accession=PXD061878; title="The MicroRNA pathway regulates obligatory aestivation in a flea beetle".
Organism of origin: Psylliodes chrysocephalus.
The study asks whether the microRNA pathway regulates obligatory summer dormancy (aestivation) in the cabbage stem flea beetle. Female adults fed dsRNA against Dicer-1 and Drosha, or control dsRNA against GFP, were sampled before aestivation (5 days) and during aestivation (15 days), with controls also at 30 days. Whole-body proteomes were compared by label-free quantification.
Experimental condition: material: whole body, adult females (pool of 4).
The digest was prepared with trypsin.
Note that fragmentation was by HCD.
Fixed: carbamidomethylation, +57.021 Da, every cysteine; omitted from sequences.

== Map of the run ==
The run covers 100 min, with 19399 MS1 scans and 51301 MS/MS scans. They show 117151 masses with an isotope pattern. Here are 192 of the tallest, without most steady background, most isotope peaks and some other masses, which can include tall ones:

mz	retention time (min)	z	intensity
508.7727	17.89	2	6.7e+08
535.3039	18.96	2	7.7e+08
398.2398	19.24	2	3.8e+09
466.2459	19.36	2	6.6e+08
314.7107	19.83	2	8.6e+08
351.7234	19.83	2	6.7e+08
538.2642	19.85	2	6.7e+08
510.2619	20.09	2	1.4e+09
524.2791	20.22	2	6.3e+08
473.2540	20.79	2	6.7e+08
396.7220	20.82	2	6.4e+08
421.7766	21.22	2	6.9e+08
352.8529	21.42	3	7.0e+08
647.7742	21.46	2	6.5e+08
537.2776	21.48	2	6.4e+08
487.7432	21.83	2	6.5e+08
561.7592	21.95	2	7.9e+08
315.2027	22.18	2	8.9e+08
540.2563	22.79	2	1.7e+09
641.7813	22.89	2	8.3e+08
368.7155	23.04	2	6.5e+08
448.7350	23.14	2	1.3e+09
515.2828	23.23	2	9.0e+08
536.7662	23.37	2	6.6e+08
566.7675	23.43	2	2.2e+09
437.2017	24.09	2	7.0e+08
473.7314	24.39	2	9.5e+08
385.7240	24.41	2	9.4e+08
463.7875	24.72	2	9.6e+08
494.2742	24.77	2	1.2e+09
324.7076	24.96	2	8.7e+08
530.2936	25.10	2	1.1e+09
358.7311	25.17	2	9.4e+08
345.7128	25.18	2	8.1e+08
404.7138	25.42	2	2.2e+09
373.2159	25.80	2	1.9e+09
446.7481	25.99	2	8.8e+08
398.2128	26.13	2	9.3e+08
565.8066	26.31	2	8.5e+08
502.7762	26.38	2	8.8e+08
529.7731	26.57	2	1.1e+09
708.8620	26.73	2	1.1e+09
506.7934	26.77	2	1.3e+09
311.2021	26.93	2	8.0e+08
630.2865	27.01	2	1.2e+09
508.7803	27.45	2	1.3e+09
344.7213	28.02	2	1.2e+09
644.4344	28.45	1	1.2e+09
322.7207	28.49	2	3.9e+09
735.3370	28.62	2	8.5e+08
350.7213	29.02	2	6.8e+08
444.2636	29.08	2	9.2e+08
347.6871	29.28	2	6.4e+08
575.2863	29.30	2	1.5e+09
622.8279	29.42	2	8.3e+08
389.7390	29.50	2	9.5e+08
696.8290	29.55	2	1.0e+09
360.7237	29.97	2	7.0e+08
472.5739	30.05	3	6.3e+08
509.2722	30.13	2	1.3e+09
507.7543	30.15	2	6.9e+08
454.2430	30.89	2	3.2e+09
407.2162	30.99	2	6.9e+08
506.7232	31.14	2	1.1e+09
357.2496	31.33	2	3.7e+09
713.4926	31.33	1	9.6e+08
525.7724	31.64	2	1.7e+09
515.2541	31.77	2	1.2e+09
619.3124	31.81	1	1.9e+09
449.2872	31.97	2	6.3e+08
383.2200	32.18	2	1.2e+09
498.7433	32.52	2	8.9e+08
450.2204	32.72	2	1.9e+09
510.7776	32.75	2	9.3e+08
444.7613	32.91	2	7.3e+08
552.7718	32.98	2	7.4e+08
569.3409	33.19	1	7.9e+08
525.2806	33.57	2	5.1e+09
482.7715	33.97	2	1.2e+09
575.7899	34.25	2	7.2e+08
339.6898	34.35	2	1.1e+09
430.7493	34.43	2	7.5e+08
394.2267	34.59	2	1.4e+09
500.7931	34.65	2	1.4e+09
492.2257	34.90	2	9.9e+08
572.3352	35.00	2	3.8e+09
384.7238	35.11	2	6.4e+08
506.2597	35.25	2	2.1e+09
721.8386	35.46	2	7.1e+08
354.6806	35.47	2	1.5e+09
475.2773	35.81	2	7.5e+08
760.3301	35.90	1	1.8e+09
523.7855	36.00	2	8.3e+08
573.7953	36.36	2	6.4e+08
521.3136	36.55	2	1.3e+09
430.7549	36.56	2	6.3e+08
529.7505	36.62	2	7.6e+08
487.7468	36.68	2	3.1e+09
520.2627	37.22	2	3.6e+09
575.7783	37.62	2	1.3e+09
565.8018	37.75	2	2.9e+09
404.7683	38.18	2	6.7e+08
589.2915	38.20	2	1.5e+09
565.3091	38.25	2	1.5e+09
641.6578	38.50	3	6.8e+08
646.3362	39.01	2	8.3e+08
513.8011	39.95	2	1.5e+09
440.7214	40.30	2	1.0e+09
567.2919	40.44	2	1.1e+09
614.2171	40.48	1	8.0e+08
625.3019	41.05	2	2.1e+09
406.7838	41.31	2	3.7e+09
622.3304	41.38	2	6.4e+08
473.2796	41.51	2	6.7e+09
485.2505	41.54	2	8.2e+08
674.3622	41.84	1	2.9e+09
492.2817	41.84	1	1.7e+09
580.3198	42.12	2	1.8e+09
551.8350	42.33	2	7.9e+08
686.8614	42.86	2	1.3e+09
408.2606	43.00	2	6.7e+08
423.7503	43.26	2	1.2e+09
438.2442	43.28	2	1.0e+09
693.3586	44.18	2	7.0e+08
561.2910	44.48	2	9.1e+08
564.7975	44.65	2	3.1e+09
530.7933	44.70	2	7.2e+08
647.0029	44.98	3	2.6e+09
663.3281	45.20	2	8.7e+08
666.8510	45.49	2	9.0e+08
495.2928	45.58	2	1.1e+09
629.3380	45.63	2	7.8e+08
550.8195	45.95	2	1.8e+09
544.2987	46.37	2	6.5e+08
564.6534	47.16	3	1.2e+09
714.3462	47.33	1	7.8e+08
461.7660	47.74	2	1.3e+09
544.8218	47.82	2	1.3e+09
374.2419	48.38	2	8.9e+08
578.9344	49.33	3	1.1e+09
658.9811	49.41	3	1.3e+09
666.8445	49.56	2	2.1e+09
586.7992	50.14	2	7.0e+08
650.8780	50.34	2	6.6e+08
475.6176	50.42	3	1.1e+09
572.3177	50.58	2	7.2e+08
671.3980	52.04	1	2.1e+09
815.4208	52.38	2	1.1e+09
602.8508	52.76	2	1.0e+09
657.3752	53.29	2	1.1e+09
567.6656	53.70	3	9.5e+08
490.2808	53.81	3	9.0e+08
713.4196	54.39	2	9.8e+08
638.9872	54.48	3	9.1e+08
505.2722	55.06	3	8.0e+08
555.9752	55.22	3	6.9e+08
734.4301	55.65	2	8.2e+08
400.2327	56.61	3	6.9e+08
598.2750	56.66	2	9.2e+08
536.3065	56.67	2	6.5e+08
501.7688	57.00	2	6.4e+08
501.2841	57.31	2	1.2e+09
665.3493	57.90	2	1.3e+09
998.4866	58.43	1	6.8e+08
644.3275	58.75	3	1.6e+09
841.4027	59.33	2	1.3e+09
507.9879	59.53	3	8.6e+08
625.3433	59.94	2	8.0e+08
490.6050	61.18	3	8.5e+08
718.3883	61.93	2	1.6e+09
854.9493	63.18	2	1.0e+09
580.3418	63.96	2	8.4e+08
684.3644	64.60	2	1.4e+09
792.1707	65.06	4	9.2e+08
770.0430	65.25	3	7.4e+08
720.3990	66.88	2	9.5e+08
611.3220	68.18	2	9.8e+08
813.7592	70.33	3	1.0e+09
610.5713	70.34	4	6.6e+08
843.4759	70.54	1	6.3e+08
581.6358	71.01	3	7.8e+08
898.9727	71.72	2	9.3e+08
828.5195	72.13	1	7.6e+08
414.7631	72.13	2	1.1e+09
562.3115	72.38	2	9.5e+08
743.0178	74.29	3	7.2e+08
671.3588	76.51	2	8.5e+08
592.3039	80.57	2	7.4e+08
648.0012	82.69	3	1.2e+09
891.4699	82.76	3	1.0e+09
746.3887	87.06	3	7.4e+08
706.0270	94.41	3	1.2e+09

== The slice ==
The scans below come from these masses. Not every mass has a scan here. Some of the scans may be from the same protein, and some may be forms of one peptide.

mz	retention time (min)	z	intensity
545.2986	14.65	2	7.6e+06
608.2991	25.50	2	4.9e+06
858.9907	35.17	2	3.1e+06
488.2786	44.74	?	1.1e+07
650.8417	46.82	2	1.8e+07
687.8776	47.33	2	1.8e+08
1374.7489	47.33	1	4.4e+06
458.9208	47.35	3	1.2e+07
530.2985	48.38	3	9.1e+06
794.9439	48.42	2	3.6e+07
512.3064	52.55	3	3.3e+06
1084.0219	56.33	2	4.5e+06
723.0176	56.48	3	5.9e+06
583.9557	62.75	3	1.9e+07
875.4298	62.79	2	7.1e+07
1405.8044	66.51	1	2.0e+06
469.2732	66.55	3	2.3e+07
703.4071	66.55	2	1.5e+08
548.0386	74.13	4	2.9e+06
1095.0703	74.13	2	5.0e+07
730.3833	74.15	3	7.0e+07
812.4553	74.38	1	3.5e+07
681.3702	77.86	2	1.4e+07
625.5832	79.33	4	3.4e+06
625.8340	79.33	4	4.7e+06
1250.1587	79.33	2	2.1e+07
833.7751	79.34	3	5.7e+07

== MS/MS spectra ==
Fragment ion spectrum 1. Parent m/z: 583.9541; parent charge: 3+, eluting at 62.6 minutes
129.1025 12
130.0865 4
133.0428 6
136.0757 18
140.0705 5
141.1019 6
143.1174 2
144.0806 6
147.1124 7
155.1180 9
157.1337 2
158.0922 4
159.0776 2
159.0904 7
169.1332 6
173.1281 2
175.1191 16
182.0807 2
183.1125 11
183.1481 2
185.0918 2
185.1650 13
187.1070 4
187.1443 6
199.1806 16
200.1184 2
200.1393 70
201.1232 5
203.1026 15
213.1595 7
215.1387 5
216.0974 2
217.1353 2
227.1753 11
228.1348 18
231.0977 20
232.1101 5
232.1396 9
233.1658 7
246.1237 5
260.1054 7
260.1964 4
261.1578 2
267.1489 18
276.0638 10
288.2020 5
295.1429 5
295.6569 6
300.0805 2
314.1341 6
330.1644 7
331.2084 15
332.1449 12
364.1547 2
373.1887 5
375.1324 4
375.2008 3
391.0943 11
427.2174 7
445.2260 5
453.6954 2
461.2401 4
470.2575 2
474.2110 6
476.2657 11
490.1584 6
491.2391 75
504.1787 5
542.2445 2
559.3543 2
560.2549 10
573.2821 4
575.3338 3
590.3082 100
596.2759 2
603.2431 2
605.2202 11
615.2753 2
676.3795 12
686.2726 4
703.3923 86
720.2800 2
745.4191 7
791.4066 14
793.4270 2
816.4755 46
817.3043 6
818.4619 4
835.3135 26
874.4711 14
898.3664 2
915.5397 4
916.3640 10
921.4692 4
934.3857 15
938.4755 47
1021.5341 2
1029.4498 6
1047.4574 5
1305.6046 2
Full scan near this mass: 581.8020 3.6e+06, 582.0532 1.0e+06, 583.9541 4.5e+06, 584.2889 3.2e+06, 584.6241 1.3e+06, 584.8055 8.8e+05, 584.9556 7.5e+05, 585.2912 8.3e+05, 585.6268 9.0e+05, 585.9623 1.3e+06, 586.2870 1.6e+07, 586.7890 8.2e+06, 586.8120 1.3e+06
First choice: TETLDCDVLLVCVGR (high)
Source protein: Dihydrolipoyl dehydrogenase (PSYICH_LOCUS2886, A0A9P0G820)
Peaks accounted for: 590.31: y5, 703.39: y6, 491.24: y4, 816.48: y7, 835.31: b7, 231.10: b2, 175.12: y1, 199.18: int. LL-CO, 203.10: a2, 331.21: y3, 934.39: b8, 185.17: int. VL-CO, 332.14: b3, 391.09: int. DCD, 227.18: int. LL, 916.36: b8-H2O, 276.06: int. DC, 560.25: b5, 232.14: y2, 427.22: b4-H2O, 330.16: int. TLD, 213.16: int. VL, 260.11: int. VC, 817.30: b7-H2O, 295.66: y5++, 1029.45: b9-H2O, 187.14: int. TL-CO, 133.04: immonium C(cam), 314.13: b3-H2O, 474.21: y4-NH3, 490.16: int. DCDV, 215.14: int. TL, 445.23: b4, 504.18: int. LDCD, 232.11: int. VC-CO, 246.12: y4++, 1047.46: b9, 373.19: int. LVC, 375.13: int. CDV, 915.54: y8, 158.09: y1-NH3, 573.28: y5-NH3, 542.24: b5-H2O, 720.28: b6

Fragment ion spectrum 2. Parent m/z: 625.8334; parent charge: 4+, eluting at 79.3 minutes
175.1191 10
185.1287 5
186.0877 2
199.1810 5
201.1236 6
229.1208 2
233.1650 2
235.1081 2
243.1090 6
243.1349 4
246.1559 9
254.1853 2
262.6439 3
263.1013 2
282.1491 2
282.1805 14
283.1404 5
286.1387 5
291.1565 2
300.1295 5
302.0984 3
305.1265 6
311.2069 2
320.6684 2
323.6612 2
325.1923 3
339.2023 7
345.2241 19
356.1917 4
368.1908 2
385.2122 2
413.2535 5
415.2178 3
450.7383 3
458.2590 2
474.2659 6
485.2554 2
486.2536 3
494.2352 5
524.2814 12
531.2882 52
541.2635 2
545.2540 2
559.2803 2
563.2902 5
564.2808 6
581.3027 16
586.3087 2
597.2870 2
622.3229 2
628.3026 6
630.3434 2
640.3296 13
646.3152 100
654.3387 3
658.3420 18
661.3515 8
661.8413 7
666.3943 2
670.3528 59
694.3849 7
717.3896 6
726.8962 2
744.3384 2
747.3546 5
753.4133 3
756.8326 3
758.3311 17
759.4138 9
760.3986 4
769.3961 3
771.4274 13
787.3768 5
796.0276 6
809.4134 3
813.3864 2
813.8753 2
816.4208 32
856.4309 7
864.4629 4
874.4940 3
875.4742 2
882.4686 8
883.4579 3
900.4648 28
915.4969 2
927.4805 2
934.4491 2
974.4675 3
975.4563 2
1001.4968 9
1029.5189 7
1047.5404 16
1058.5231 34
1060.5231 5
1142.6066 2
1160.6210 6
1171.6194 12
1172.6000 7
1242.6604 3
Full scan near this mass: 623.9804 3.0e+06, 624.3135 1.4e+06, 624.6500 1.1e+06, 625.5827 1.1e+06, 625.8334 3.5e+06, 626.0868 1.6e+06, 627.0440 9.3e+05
First choice: LGSEVTAIEFLPAIGGQGIDGEVAR with an M+1 precursor (high)
Source protein: Dihydrolipoyl dehydrogenase (PSYICH_LOCUS2886, A0A9P0G820)
Peaks accounted for: 646.32: y6, 670.35: y14++, 531.29: y5, 1058.52: y11, 816.42: y8, 900.46: b9, 345.22: y3, 658.34: b7, 1047.54: b10, 282.18: int. LPA, 640.33: b7-H2O, 771.43: b8, 1171.62: y12, 524.28: int. PAIGGQ, 175.12: y1, 246.16: y2, 1001.50: y10, 661.35: y14-H2O++, 882.47: b9-H2O, 661.84: y14-NH3++, 339.20: int. PAIG, 856.43: y17-NH3++, 1029.52: b10-H2O, 474.27: y4, 243.11: int. GGQ, 201.12: int. VT, 628.30: y6-H2O, 1160.62: b11, 185.13: int. AI, 286.14: int. GID, 300.13: int. GGQG, 243.13: int. IE, 356.19: int. IGGQ, 486.25: b5, 753.41: b8-H2O, 302.10: int. DGE, 415.22: int. TAIE, 1242.66: y13, 586.31: y12++, 458.26: a5, 229.12: y4-NH3++, 726.90: y15++, 186.09: int. GQ, 630.34: a7, 1142.61: b11-H2O, 323.66: y6++

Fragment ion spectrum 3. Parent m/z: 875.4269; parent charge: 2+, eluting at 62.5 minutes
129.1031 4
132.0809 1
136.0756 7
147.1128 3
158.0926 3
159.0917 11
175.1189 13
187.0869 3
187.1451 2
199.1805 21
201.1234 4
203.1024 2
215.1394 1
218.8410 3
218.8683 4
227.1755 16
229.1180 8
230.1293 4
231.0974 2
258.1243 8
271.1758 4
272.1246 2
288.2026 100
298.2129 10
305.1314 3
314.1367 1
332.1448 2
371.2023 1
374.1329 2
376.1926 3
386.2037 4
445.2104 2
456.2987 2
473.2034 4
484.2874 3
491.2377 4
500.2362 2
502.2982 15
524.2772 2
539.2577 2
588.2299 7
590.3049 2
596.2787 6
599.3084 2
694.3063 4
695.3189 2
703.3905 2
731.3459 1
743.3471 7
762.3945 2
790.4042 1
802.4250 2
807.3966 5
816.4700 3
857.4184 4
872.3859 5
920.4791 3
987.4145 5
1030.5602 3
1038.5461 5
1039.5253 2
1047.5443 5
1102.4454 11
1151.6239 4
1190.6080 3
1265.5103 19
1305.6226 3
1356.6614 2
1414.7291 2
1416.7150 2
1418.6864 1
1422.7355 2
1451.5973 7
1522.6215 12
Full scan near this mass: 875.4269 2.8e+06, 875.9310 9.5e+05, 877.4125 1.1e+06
Same neutral mass as scan 1, at another charge and at about the same time. Recurring here: that scan's b2, b3, y1, y4, y5, y6 and y7.
First choice: TETLDCDVLLVCVGR (fairly high)
Source protein: Dihydrolipoyl dehydrogenase (PSYICH_LOCUS2886, A0A9P0G820)
Peaks accounted for: 175.12: y1, 491.24: y4, 1305.62: y11, 1190.61: y10, 158.09: y1-NH3, 816.47: y7, 1030.56: y9, 590.30: y5, 231.10: b2, 703.39: y6, 332.14: b3, 203.10: a2, 1418.69: y12, 314.14: b3-H2O

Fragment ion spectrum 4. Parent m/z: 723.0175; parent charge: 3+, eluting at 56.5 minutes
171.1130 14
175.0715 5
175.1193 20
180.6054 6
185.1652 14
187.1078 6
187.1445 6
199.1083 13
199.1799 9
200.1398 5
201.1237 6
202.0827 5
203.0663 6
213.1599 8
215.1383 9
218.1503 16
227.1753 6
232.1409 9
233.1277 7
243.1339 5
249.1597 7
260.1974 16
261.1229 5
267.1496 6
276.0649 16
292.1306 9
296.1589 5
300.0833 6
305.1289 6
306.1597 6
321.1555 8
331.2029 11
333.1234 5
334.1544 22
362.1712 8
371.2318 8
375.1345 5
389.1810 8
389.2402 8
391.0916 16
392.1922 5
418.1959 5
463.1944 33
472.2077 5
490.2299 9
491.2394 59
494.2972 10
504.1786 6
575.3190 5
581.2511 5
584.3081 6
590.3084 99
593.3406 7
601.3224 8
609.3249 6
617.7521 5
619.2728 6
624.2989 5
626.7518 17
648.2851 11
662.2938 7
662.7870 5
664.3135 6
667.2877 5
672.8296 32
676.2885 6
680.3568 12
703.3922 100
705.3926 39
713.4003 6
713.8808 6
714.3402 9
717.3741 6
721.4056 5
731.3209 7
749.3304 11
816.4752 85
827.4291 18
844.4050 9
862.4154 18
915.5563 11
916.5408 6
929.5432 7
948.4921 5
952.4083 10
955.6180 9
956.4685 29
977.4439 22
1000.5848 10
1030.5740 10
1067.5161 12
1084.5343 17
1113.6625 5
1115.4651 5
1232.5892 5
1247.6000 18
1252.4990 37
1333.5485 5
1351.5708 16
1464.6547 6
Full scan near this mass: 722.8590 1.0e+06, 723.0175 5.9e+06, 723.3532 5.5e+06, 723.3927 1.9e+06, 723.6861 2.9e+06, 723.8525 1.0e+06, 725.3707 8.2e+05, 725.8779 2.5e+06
Compared with scan 1, the neutral mass is about 417.19 Da heavier. Recurring here: that scan's y1, y2, y4, y5, y6 and y7. Shifted by that mass: that scan's b2 to 648.29 (b6 here), b3 to 749.33 (b7 here), b4 to 862.42 (b8 here), b5 to 977.44 (b9 here), b7 to 1252.50 (b11 here).
First choice: DSSKTETLDCDVLLVCVGR (high)
Source protein: Dihydrolipoyl dehydrogenase (PSYICH_LOCUS2886, A0A9P0G820)
Peaks accounted for: 703.39: y6, 590.31: y5, 816.48: y7, 491.24: y4, 1252.50: b11, 977.44: b9, 175.12: y1, 862.42: b8, 626.75: b11++, 1351.57: b12, 276.06: int. DC, 391.09: int. DCD, 185.17: int. VL-CO, 749.33: b7, 648.29: b6, 1030.57: y9, 199.18: int. LL-CO, 232.14: y2, 844.41: b8-H2O, 215.14: int. TL, 213.16: int. VL, 731.32: b7-H2O, 504.18: int. LDCD, 1464.65: b13, 676.29: b12++, 203.07: b2, 187.14: int. TL-CO, 227.18: int. LL, 375.13: int. CDV, 175.07: a2, 667.29: b12-H2O++, 1333.55: b12-H2O, 617.75: b11-H2O++, 418.20: b4
Likely co-fragmented peptide: TPYQEFADYLAK (2+, m/z 723.35): 199.11: b2, 218.15: y2, 362.17: b3, 490.23: b4, 494.30: y4, 609.32: y5, 619.27: b5, 827.43: y7, 952.41: b8, 956.47: y8, 1084.53: y9, 1115.47: b9, 1247.60: y10

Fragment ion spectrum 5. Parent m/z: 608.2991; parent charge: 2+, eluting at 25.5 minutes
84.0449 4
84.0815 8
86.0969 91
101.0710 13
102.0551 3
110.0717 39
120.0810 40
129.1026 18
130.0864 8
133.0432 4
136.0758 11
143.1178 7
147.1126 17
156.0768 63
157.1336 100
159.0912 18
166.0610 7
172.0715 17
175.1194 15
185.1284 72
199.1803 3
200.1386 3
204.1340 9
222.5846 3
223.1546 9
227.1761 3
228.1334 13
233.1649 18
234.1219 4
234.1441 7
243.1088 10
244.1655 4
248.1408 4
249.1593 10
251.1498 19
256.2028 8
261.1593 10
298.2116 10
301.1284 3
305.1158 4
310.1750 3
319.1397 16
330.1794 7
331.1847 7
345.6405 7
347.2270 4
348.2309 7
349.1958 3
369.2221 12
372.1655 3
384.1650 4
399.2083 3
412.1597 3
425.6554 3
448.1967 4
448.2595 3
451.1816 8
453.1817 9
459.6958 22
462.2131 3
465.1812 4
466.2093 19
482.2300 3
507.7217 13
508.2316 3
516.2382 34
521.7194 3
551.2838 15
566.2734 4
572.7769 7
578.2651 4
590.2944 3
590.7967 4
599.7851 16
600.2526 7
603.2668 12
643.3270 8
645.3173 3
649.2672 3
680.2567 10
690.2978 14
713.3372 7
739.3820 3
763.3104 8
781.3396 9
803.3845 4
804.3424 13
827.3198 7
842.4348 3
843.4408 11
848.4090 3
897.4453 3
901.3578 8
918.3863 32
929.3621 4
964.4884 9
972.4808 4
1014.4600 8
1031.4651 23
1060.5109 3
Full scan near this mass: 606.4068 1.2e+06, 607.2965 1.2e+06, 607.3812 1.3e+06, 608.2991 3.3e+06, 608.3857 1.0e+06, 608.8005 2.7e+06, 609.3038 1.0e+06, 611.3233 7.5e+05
First choice: ALLNNSHFYH (high)
Source protein: Dihydrolipoyl dehydrogenase (PSYICH_LOCUS2886, A0A9P0G820)
Peaks accounted for: 157.13: a2, 86.10: immonium L/I, 185.13: b2, 156.08: y1, 120.08: immonium F, 110.07: immonium H, 516.24: y8++, 918.39: y7, 1031.47: y8, 459.70: y7++, 466.21: y3, 599.79: precursor-NH3++, 319.14: y2, 690.30: y5, 804.34: y6, 507.72: y8-NH3++, 228.13: int. LN, 603.27: y4, 136.08: immonium Y, 298.21: b3, 453.18: int. NNSH, 901.36: y7-NH3, 451.18: y7-NH3++, 572.78: y9++, 448.20: y3-H2O, 199.18: int. LL-CO, 372.17: int. SHF, 200.14: int. LN-CO, 301.13: y2-H2O, 1060.51: b9, 227.18: int. LL

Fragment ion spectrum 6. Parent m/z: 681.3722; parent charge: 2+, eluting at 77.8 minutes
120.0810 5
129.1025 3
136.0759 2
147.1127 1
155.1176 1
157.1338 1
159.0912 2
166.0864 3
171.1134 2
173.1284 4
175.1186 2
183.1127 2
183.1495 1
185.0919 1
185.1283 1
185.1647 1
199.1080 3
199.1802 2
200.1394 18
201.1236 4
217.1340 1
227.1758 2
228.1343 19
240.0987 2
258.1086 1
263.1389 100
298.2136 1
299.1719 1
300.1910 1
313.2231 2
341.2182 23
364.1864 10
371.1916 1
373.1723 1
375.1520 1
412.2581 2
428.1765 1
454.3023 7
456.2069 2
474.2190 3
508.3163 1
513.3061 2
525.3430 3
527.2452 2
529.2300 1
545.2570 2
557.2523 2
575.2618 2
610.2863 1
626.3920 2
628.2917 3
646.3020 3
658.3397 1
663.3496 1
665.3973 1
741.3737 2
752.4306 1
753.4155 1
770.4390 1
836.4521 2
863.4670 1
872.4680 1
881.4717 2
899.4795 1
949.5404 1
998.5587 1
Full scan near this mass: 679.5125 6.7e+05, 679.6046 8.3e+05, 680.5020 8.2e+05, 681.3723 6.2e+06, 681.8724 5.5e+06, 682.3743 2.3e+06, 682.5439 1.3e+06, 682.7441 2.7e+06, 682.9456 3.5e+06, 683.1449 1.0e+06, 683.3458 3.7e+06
First choice: NILIATGSEVTPF (high)
Source protein: Dihydrolipoyl dehydrogenase (PSYICH_LOCUS2886, A0A9P0G820)
Peaks accounted for: 263.14: y2, 341.22: b3, 228.13: b2, 200.14: a2, 364.19: y3, 454.30: b4, 120.08: immonium F, 201.12: int. VT, 173.13: int. VT-CO, 525.34: b5, 199.11: int. TP, 166.09: y1, 313.22: a3, 881.47: b9-H2O, 199.18: int. IL-CO, 626.39: b6, 227.18: int. IL, 171.11: int. TP-CO, 183.11: int. VT-H2O, 157.13: int. IA-CO, 753.42: b8-NH3, 375.15: int. TGSE, 373.17: int. GSEV, 665.40: b7-H2O, 508.32: b5-NH3, 899.48: b9, 752.43: b8-H2O, 998.56: b10, 770.44: b8, 185.13: int. IA, 298.21: int. LIA

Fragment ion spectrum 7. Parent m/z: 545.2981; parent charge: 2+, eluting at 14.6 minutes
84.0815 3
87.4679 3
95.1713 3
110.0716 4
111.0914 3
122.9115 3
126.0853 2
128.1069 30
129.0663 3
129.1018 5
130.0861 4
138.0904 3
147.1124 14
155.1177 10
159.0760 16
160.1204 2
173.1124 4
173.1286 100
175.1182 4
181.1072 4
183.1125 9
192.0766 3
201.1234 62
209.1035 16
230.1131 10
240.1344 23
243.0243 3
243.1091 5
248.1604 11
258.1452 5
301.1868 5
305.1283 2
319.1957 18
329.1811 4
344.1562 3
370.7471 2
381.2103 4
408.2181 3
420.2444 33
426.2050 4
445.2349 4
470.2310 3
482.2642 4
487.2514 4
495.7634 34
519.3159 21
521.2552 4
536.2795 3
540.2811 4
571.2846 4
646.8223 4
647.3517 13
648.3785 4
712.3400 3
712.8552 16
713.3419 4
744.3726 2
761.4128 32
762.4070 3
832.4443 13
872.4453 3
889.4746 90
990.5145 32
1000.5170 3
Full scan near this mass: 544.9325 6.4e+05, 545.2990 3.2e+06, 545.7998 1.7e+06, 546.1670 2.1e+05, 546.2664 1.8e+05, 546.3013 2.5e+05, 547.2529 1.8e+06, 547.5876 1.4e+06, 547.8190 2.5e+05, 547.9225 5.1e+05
First choice: VTGANQVTATK (high)
Source protein: Dihydrolipoyl dehydrogenase (PSYICH_LOCUS2886, A0A9P0G820)
Peaks accounted for: 173.13: a2, 889.47: y9, 201.12: b2, 495.76: y10++, 420.24: y4, 761.41: y7, 990.51: y10, 240.13: b3-H2O, 519.32: y5, 319.20: y3, 159.08: int. TG, 147.11: y1, 832.44: y8, 248.16: y2, 230.11: int. TGA, 183.11: b2-H2O, 243.11: int. NQ, 301.19: y3-H2O, 129.10: y1-H2O, 258.15: b3, 381.21: y7++, 571.28: b6, 426.21: b5-NH3, 130.09: y1-NH3, 487.25: y10-NH3++, 329.18: b4, 445.23: y9++, 129.07: int. GA, 408.22: y8-NH3++, 872.45: y9-NH3, 344.16: int. TGAN, 84.08: immonium K-NH3

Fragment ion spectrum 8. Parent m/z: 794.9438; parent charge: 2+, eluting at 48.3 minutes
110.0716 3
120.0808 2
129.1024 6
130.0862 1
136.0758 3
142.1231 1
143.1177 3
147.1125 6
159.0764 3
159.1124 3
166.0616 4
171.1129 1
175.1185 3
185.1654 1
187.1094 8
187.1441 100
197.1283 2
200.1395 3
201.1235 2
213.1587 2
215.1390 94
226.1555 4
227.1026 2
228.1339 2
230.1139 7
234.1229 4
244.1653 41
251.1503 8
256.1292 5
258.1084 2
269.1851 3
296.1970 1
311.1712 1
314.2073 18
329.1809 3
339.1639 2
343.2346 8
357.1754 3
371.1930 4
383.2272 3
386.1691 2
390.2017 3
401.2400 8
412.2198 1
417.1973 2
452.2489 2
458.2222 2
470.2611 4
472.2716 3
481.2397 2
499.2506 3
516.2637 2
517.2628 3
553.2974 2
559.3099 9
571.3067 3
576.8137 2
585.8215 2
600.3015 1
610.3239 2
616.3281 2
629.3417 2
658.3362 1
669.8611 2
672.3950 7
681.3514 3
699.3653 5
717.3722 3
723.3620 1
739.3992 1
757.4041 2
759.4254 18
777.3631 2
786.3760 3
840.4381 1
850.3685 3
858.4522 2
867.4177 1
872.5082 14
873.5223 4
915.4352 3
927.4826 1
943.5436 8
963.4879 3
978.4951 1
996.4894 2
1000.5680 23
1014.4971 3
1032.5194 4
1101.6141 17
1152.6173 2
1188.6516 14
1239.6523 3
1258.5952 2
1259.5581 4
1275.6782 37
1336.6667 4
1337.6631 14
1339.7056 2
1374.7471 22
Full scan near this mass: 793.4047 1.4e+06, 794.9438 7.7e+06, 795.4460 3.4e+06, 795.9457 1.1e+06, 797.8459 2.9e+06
First choice: TIVSSTGALSLSEVPK (high)
Source protein: Dihydrolipoyl dehydrogenase (PSYICH_LOCUS2886, A0A9P0G820)
Peaks accounted for: 187.14: a2, 215.14: b2, 244.17: y2, 1275.68: y13, 1000.57: y10, 1374.75: y14, 314.21: b3, 759.43: y7, 1101.61: y11, 1188.65: y12, 872.51: y8, 559.31: y5, 187.11: int. VS, 943.54: y9, 401.24: b4, 343.23: y3, 230.11: int. TGA, 672.40: y6, 147.11: y1, 129.10: y1-H2O, 699.37: b8-H2O, 226.16: y2-H2O, 470.26: b5-H2O, 383.23: b4-H2O, 717.37: b8, 159.08: int. TG, 329.18: int. GALS, 472.27: y4, 571.31: b6-H2O, 159.11: int. VS-CO, 629.34: y13-H2O++, 213.16: int. IV, 197.13: b2-H2O, 201.12: int. LS, 417.20: int. SLSE, 585.82: y12-H2O++, 130.09: y1-NH3, 185.17: int. IV-CO, 296.20: b3-H2O

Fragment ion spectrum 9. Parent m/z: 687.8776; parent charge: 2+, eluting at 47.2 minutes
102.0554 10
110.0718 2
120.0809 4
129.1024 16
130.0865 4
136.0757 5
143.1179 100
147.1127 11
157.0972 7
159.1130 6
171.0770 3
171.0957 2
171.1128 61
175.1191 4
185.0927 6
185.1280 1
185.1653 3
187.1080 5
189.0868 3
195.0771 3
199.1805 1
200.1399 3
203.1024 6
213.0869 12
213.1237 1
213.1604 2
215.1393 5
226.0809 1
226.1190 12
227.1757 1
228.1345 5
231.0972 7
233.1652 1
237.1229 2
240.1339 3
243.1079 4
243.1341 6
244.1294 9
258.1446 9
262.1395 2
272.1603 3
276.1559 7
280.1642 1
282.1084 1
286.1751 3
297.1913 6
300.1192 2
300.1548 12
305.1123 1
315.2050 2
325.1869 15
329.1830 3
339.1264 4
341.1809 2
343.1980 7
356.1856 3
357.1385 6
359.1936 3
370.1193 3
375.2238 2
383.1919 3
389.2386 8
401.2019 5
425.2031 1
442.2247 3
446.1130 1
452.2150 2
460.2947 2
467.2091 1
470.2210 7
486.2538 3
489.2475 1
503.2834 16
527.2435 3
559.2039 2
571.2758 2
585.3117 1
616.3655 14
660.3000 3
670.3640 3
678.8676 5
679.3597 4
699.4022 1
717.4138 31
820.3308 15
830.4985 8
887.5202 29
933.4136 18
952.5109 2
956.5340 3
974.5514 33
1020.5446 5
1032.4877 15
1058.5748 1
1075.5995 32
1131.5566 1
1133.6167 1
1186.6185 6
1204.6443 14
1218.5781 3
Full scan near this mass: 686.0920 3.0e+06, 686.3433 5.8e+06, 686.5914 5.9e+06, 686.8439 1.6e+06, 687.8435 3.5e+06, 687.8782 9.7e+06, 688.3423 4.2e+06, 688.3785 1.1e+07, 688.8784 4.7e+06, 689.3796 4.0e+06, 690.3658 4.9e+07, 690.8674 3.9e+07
First choice: GIETSGLTLNLEK (high)
Source protein: Dihydrolipoyl dehydrogenase (PSYICH_LOCUS2886, A0A9P0G820)
Peaks accounted for: 143.12: a2, 171.11: b2, 974.55: y9, 1075.60: y10, 717.41: y6, 887.52: y8, 129.10: y1-H2O, 503.28: y4, 1204.64: y11, 616.37: y5, 213.09: int. ET-H2O, 300.15: b3, 147.11: y1, 102.06: immonium E, 258.14: y2-H2O, 830.50: y7, 389.24: y3, 276.16: y2, 470.22: b5-H2O, 231.10: int. ET, 243.13: int. IE, 203.10: int. ET-CO, 215.14: int. LT, 228.13: int. LN, 401.20: b4, 678.87: precursor-H2O++, 679.36: precursor-NH3++, 130.09: y1-NH3, 383.19: b4-H2O, 171.08: int. TS-H2O, 527.24: b6-H2O, 272.16: a3, 329.18: int. TLN, 359.19: int. TSGL, 486.25: y4-NH3, 200.14: int. LN-CO, 956.53: y9-H2O, 189.09: int. TS, 699.40: y6-H2O, 1058.57: y10-NH3

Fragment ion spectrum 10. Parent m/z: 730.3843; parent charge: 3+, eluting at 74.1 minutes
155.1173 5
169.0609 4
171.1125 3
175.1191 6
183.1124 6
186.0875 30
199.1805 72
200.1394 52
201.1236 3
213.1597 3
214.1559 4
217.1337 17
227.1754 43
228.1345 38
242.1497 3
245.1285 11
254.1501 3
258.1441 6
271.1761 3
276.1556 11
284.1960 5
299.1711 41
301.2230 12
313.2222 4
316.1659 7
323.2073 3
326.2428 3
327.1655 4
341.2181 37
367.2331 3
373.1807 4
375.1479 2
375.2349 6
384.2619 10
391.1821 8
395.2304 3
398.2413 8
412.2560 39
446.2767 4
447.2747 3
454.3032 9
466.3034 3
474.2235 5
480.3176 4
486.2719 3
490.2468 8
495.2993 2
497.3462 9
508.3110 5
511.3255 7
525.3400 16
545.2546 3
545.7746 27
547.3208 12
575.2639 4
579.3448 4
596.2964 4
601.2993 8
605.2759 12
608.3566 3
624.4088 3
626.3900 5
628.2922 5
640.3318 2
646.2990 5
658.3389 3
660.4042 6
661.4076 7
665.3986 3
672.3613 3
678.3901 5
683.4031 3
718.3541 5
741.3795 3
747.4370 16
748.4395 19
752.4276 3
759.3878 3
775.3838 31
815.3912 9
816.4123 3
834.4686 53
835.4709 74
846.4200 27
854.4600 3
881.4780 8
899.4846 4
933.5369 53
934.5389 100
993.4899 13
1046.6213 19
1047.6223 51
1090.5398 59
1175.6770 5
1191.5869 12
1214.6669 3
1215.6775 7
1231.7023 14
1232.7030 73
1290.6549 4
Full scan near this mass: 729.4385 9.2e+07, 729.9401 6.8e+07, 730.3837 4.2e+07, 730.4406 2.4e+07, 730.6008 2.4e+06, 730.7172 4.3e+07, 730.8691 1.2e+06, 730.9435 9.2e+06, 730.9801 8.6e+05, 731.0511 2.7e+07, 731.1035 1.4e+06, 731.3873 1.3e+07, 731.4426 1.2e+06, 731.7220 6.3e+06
Relative to scan 6, this peptide measures about 827.40 Da heavier. The peaks in common include that scan's b2, b3, b4, b5, b6 and b9. Moved by the same mass: scan 6's y1 to 993.49 (y9 here), y2 to 1090.54 (y10 here), y3 to 1191.59 (y11 here).
First choice: NILIATGSEVTPFAGIDVDEK (high)
Source protein: Dihydrolipoyl dehydrogenase (PSYICH_LOCUS2886, A0A9P0G820)
Peaks accounted for: 1090.54: y10, 200.14: a2, 228.13: b2, 341.22: b3, 775.38: y7, 846.42: y8, 545.77: y10++, 525.34: b5, 993.49: y9, 605.28: y5, 1191.59: y11, 276.16: y2, 497.35: a5, 454.30: b4, 601.30: int. PFAGID, 391.18: y3, 490.25: y4, 881.48: b9-H2O, 316.17: int. PFA, 258.14: y2-H2O, 508.31: b5-NH3, 626.39: b6, 718.35: y6, 596.30: y11++, 899.48: b9, 313.22: a3, 1290.65: y12, 752.43: b8-H2O, 242.15: int. AGI, 683.40: b7, 323.21: b3-H2O, 486.27: int. PFAGI, 665.40: b7-H2O, 375.15: int. TGSE
Likely co-fragmented peptide: LIGQIVSSITASLR (2+, m/z 729.44): 175.12: y1, 227.18: b2, 284.20: b3, 375.23: y3, 412.26: b4, 547.32: y5, 624.41: b6, 660.40: y6, 747.44: y7, 834.47: y8, 933.54: y9, 1046.62: y10, 1231.70: y12

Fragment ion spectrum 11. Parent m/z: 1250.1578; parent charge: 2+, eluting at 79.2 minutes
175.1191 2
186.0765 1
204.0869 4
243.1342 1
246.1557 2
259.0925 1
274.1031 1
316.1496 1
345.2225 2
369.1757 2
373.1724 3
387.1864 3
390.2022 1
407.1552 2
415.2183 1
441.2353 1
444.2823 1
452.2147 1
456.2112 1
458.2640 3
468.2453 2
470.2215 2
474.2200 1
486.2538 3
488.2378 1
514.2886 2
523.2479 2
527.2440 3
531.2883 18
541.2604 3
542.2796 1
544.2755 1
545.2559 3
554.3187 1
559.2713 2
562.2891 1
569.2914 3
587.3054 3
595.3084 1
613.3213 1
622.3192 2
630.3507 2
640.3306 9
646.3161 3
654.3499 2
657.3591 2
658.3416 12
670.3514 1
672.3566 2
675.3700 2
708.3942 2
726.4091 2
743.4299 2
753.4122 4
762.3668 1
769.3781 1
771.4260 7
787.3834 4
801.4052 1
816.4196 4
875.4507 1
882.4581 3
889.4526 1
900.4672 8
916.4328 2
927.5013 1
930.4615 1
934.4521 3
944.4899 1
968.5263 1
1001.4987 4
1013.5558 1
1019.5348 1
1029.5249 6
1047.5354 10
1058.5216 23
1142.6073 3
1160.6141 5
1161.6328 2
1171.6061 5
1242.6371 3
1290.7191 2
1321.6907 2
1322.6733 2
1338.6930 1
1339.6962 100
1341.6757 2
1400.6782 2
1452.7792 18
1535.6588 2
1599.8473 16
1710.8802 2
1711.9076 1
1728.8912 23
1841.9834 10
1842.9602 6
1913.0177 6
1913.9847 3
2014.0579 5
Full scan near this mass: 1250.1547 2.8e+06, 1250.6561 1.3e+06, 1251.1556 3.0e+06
First choice: LGSEVTAIEFLPAIGGQGIDGEVAR (high)
Source protein: Dihydrolipoyl dehydrogenase (PSYICH_LOCUS2886, A0A9P0G820)
Peaks accounted for: 1339.70: y14, 1058.52: y11, 1728.89: y17, 1452.78: y15, 531.29: y5, 1599.85: y16, 658.34: b7, 1047.54: b10, 1841.98: y18, 640.33: b7-H2O, 900.47: b9, 771.43: b8, 1029.52: b10-H2O, 1913.02: y19, 1171.61: y12, 2014.06: y20, 1160.61: b11, 753.41: b8-H2O, 1001.50: y10, 816.42: y8, 882.46: b9-H2O, 646.32: y6, 486.25: b5, 1242.64: y13, 1142.61: b11-H2O, 569.29: b6-H2O, 373.17: int. GSEV, 587.31: b6, 458.26: a5, 387.19: b4, 175.12: y1, 1322.67: y14-NH3, 468.25: b5-H2O, 369.18: b4-H2O, 345.22: y3, 1710.88: y17-H2O, 246.16: y2, 743.43: a8, 1321.69: y14-H2O, 316.15: int. SEV, 274.10: int. GSE, 670.35: y14++, 415.22: int. TAIE, 1019.53: a10, 390.20: int. IEF, 243.13: int. IE

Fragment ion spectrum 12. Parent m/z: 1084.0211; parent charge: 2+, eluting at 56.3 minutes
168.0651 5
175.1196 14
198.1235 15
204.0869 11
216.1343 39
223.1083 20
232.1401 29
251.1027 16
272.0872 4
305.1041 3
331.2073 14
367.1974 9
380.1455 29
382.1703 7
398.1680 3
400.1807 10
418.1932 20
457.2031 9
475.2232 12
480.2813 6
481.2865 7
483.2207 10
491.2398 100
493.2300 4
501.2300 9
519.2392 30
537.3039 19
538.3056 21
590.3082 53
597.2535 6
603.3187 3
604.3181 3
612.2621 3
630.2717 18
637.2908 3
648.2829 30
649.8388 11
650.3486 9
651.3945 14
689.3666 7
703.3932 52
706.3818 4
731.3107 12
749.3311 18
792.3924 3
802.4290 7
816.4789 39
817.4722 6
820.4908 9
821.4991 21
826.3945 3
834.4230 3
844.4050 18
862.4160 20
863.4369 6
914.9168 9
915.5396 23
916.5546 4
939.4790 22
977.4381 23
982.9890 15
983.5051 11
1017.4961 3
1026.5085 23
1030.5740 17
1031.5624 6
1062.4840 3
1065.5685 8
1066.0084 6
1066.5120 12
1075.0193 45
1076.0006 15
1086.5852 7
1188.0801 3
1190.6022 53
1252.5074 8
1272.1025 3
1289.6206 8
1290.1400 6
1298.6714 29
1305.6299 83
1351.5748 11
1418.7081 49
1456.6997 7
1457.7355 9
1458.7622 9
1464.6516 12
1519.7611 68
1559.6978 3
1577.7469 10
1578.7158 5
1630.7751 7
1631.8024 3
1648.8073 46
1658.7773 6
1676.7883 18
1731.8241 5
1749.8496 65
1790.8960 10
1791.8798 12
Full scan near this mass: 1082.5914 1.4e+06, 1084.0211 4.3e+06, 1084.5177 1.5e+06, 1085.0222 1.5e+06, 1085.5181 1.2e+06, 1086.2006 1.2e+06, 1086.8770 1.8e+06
Same neutral mass as scan 4, at another charge and at about the same time. Recurring here: that scan's b13, y1, y2, y4, y5, y6, y7 and y9.
First choice: DSSKTETLDCDVLLVCVGR (high)
Source protein: Dihydrolipoyl dehydrogenase (PSYICH_LOCUS2886, A0A9P0G820)
Peaks accounted for: 491.24: y4, 1305.63: y11, 1519.76: y13, 1749.85: y15, 590.31: y5, 1190.60: y10, 703.39: y6, 1418.71: y12, 1648.81: y14, 1075.02: precursor-H2O++, 816.48: y7, 216.13: int. SK, 519.24: b5, 648.28: b6, 232.14: y2, 1026.51: y18++, 915.54: y8, 977.44: b9, 939.48: y16++, 862.42: b8, 418.19: b4, 844.41: b8-H2O, 630.27: b6-H2O, 1676.79: b15, 749.33: b7, 1030.57: y9, 198.12: int. SK-H2O, 982.99: y17++, 331.21: y3, 175.12: y1, 1464.65: b13, 731.31: b7-H2O, 1351.57: b12, 1577.75: b14, 400.18: b4-H2O, 501.23: b5-H2O, 1252.51: b11, 1630.78: y14-H2O, 1658.78: b15-H2O, 1731.82: y15-H2O, 272.09: b3-H2O, 834.42: a8, 1017.50: y18-H2O++

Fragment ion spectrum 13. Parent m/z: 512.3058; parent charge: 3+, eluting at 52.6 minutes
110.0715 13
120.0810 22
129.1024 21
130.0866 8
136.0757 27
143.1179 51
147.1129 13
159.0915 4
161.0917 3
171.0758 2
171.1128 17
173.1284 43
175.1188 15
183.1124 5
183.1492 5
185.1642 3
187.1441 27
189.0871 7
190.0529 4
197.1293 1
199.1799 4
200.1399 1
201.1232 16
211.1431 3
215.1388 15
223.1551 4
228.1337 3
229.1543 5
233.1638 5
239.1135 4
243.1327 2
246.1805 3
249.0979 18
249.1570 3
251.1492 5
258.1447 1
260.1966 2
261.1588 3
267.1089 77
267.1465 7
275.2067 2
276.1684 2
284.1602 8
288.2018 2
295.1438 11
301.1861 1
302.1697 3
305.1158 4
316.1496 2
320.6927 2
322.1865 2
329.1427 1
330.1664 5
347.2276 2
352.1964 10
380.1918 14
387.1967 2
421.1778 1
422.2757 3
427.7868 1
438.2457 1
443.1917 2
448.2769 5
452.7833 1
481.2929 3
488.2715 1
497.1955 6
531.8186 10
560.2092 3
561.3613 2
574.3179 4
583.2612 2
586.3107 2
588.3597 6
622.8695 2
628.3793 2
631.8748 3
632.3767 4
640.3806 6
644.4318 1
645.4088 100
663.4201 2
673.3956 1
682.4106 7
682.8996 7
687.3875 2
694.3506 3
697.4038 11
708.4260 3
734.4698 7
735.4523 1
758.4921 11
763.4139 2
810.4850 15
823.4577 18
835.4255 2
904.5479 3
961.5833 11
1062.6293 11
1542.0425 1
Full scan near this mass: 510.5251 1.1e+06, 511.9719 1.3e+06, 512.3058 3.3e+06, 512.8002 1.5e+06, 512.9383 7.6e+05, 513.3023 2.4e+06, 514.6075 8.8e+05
First choice: AVTSLTGGIAQLFKK with an M+1 precursor (high)
Source protein: Dihydrolipoyl dehydrogenase (PSYICH_LOCUS2886, A0A9P0G820)
Peaks accounted for: 143.12: a2, 120.08: immonium F, 129.10: y1-H2O, 171.11: b2, 147.11: y1, 961.58: y9, 1062.63: y10, 531.82: y10++, 284.16: int. TSL-H2O, 130.09: y1-NH3, 588.36: y11++, 632.38: y12++ isotope, 302.17: int. TSL, 481.29: y9++, 631.87: y12++, 422.28: y3, 228.13: int. GGI, 663.42: y5, 275.21: y2, 622.87: y12-H2O++, 452.78: y8++, 673.40: y13-H2O++

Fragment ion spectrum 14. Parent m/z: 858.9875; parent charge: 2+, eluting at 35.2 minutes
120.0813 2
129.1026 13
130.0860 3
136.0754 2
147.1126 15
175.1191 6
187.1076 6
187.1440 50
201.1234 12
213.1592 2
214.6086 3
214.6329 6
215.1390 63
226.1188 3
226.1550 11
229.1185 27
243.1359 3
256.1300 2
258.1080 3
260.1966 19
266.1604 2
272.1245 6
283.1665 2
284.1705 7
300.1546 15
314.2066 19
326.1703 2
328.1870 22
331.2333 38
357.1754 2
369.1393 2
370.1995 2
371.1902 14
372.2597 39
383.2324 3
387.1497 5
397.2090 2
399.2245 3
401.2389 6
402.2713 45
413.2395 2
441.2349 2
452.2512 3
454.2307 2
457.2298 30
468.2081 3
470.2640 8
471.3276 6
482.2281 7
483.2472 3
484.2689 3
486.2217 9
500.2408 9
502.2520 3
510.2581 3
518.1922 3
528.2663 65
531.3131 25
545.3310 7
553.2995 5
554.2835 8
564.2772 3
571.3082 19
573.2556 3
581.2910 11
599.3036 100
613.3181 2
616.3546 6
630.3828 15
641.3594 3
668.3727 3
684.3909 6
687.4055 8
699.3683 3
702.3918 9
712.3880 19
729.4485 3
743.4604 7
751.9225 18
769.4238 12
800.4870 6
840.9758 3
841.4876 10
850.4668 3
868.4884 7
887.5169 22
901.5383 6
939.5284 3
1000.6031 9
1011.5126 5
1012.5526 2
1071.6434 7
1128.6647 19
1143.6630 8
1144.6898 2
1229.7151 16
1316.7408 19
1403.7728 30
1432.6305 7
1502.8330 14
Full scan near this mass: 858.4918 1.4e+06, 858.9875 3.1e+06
Against scan 8, this peptide measures about 128.09 Da heavier. Shared peaks include that scan's b2, b3, b4 and y1. Moved by the same mass: that scan's y2 to 372.26 (y3 here), y3 to 471.33 (y4 here), y5 to 687.41 (y6 here), y6 to 800.49 (y7 here), y7 to 887.52 (y8 here).
First choice: TIVSSTGALSLSEVPKK (high)
Source protein: Dihydrolipoyl dehydrogenase (PSYICH_LOCUS2886, A0A9P0G820)
Peaks accounted for: 215.14: b2, 187.14: a2, 372.26: y3, 1403.77: y14, 887.52: y8, 1128.66: y11, 571.31: b6-H2O, 314.21: b3, 1316.74: y13, 751.92: y15++, 1229.72: y12, 147.11: y1, 1502.83: y15, 129.10: y1-H2O, 1000.60: y9, 702.39: y14++, 687.41: y6, 470.26: b5-H2O, 1071.64: y10, 401.24: b4, 471.33: y4, 800.49: y7, 130.09: y1-NH3, 383.23: b4-H2O, 850.47: precursor-NH3++, 699.37: b8-H2O, 326.17: int. EVP

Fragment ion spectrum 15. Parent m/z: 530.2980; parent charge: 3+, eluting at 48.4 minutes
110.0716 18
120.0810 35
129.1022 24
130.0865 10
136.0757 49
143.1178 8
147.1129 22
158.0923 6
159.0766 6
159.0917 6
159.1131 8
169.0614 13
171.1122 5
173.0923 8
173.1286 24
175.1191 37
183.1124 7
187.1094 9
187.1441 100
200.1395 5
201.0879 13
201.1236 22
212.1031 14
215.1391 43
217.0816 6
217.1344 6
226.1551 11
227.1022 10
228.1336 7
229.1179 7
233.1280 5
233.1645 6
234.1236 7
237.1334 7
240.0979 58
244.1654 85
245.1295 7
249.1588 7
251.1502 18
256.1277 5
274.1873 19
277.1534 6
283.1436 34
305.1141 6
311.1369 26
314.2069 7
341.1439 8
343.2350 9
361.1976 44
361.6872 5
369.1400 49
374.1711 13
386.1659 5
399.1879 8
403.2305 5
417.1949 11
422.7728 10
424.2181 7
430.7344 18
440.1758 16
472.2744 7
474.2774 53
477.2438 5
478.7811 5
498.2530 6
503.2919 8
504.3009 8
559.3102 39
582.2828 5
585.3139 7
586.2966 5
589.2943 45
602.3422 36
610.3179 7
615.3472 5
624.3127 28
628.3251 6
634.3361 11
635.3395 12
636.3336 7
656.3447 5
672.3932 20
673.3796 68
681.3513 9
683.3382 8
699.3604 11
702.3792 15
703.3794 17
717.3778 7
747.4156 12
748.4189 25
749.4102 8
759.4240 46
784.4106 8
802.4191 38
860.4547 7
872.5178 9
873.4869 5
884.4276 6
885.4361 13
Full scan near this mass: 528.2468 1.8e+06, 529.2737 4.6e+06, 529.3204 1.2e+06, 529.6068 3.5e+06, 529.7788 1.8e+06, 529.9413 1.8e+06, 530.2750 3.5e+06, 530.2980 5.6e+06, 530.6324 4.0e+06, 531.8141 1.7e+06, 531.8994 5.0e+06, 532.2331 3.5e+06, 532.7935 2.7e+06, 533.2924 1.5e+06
The same neutral mass as scan 8, in a different charge state and at about the same time. Shared peaks include scan 8's b8, y1, y2, y3, y4, y5, y6 and y7.
First choice: TIVSSTGALSLSEVPK (high)
Source protein: Dihydrolipoyl dehydrogenase (PSYICH_LOCUS2886, A0A9P0G820)
Peaks accounted for: 187.14: a2, 244.17: y2, 759.42: y7, 215.14: b2, 559.31: y5, 129.10: y1-H2O, 147.11: y1, 672.39: y6, 699.36: b8-H2O, 226.16: y2-H2O, 417.19: int. SLSE, 130.09: y1-NH3, 343.24: y3, 314.21: b3, 717.38: b8, 472.27: y4, 628.33: b7-H2O
Likely co-fragmented peptide: LHPEFPYIDAEVR (3+, m/z 529.27): 175.12: y1, 251.15: b2, 274.19: y2, 403.23: y3, 477.24: b4, 589.29: y5, 624.31: b5, 702.38: y6, 884.43: b7

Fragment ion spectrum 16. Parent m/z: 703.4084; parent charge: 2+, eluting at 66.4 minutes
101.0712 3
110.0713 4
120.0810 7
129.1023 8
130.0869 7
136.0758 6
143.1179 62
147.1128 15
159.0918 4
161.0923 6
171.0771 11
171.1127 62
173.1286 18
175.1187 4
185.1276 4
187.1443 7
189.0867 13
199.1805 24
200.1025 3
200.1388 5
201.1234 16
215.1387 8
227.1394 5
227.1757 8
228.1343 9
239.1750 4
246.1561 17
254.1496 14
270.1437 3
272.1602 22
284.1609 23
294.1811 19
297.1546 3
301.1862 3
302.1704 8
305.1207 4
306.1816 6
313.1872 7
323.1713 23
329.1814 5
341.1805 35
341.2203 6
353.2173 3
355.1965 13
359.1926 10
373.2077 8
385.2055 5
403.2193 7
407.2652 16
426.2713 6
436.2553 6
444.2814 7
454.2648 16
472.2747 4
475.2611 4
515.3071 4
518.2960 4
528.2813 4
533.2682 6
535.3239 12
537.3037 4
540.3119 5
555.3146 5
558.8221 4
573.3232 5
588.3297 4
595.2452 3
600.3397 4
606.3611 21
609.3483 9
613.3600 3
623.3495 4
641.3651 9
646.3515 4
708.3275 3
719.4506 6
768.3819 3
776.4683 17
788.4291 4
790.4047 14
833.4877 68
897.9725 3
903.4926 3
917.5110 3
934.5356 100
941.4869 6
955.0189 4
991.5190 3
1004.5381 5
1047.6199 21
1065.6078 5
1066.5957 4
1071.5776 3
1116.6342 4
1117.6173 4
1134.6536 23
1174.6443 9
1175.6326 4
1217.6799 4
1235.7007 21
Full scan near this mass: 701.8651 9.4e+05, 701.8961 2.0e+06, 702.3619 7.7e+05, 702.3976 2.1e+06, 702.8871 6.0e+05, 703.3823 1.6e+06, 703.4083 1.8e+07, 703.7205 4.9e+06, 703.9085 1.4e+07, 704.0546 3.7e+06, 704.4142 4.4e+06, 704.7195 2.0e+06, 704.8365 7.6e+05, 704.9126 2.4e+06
First choice: AVTSLTGGIAQLFK (high)
Source protein: Dihydrolipoyl dehydrogenase (PSYICH_LOCUS2886, A0A9P0G820)
Peaks accounted for: 934.54: y9, 833.49: y8, 143.12: a2, 171.11: b2, 341.18: b4-H2O, 1134.65: y11, 284.16: int. TSL-H2O, 272.16: b3, 606.36: y5, 1047.62: y10, 1235.70: y12, 294.18: y2, 173.13: int. VT-CO, 776.47: y7, 201.12: int. VT, 407.27: y3, 454.26: b5-H2O, 147.11: y1, 254.15: b3-H2O, 189.09: int. TS, 535.32: y4, 171.08: int. TS-H2O, 359.19: b4, 228.13: int. GGI, 609.35: y12-H2O++, 302.17: int. TSL, 129.10: y1-H2O, 215.14: int. LT, 313.19: int. IAQ, 120.08: immonium F, 187.14: int. LT-CO, 403.22: int. TSLT, 444.28: a5, 130.09: y1-NH3, 426.27: int. IAQL, 161.09: int. TS-CO, 719.45: y6, 555.31: b6-H2O, 573.32: b6, 329.18: int. LTGG, 472.27: b5, 558.82: y11-H2O++, 518.30: y4-NH3, 515.31: y10-H2O++, 1116.63: y11-H2O, 1117.62: y11-NH3, 1217.68: y12-H2O, 185.13: int. IA, 200.10: int. AQ, 917.51: y9-NH3, 101.07: immonium Q

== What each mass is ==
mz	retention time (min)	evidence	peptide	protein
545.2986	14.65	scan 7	VTGANQVTATK	Dihydrolipoyl dehydrogenase (A0A9P0G820)
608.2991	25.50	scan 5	ALLNNSHFYH	Dihydrolipoyl dehydrogenase (A0A9P0G820)
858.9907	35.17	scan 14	TIVSSTGALSLSEVPKK	Dihydrolipoyl dehydrogenase (A0A9P0G820)
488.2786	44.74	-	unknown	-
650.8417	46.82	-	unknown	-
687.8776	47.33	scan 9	GIETSGLTLNLEK	Dihydrolipoyl dehydrogenase (A0A9P0G820)
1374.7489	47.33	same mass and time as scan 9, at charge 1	GIETSGLTLNLEK	Dihydrolipoyl dehydrogenase (A0A9P0G820)
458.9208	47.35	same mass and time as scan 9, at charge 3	GIETSGLTLNLEK	Dihydrolipoyl dehydrogenase (A0A9P0G820)
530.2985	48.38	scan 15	TIVSSTGALSLSEVPK	Dihydrolipoyl dehydrogenase (A0A9P0G820)
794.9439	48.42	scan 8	TIVSSTGALSLSEVPK	Dihydrolipoyl dehydrogenase (A0A9P0G820)
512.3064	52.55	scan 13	AVTSLTGGIAQLFKK with an M+1 precursor	Dihydrolipoyl dehydrogenase (A0A9P0G820)
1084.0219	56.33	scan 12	DSSKTETLDCDVLLVCVGR	Dihydrolipoyl dehydrogenase (A0A9P0G820)
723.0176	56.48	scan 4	DSSKTETLDCDVLLVCVGR	Dihydrolipoyl dehydrogenase (A0A9P0G820)
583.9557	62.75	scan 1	TETLDCDVLLVCVGR	Dihydrolipoyl dehydrogenase (A0A9P0G820)
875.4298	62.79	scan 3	TETLDCDVLLVCVGR	Dihydrolipoyl dehydrogenase (A0A9P0G820)
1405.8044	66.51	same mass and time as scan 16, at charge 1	AVTSLTGGIAQLFK	Dihydrolipoyl dehydrogenase (A0A9P0G820)
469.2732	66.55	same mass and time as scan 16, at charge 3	AVTSLTGGIAQLFK	Dihydrolipoyl dehydrogenase (A0A9P0G820)
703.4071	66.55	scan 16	AVTSLTGGIAQLFK	Dihydrolipoyl dehydrogenase (A0A9P0G820)
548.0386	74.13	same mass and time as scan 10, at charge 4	NILIATGSEVTPFAGIDVDEK	Dihydrolipoyl dehydrogenase (A0A9P0G820)
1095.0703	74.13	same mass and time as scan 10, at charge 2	NILIATGSEVTPFAGIDVDEK	Dihydrolipoyl dehydrogenase (A0A9P0G820)
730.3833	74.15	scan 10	NILIATGSEVTPFAGIDVDEK	Dihydrolipoyl dehydrogenase (A0A9P0G820)
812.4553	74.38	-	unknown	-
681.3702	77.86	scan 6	NILIATGSEVTPF	Dihydrolipoyl dehydrogenase (A0A9P0G820)
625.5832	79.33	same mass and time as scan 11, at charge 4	LGSEVTAIEFLPAIGGQGIDGEVAR	Dihydrolipoyl dehydrogenase (A0A9P0G820)
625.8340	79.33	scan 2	LGSEVTAIEFLPAIGGQGIDGEVAR with an M+1 precursor	Dihydrolipoyl dehydrogenase (A0A9P0G820)
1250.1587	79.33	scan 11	LGSEVTAIEFLPAIGGQGIDGEVAR	Dihydrolipoyl dehydrogenase (A0A9P0G820)
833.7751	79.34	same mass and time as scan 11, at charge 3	LGSEVTAIEFLPAIGGQGIDGEVAR	Dihydrolipoyl dehydrogenase (A0A9P0G820)

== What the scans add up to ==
- Scans 1, 2, 3, 4, 5, 6, 7, 8, 9, 10, 11, 12, 13, 14, 15 and 16: 12 peptides of Dihydrolipoyl dehydrogenase (PSYICH_LOCUS2886, A0A9P0G820). These scans cover residues 87-96, 107-119, 127-141, 153-163, 175-212, 232-256 and 294-312 of its 506 residues.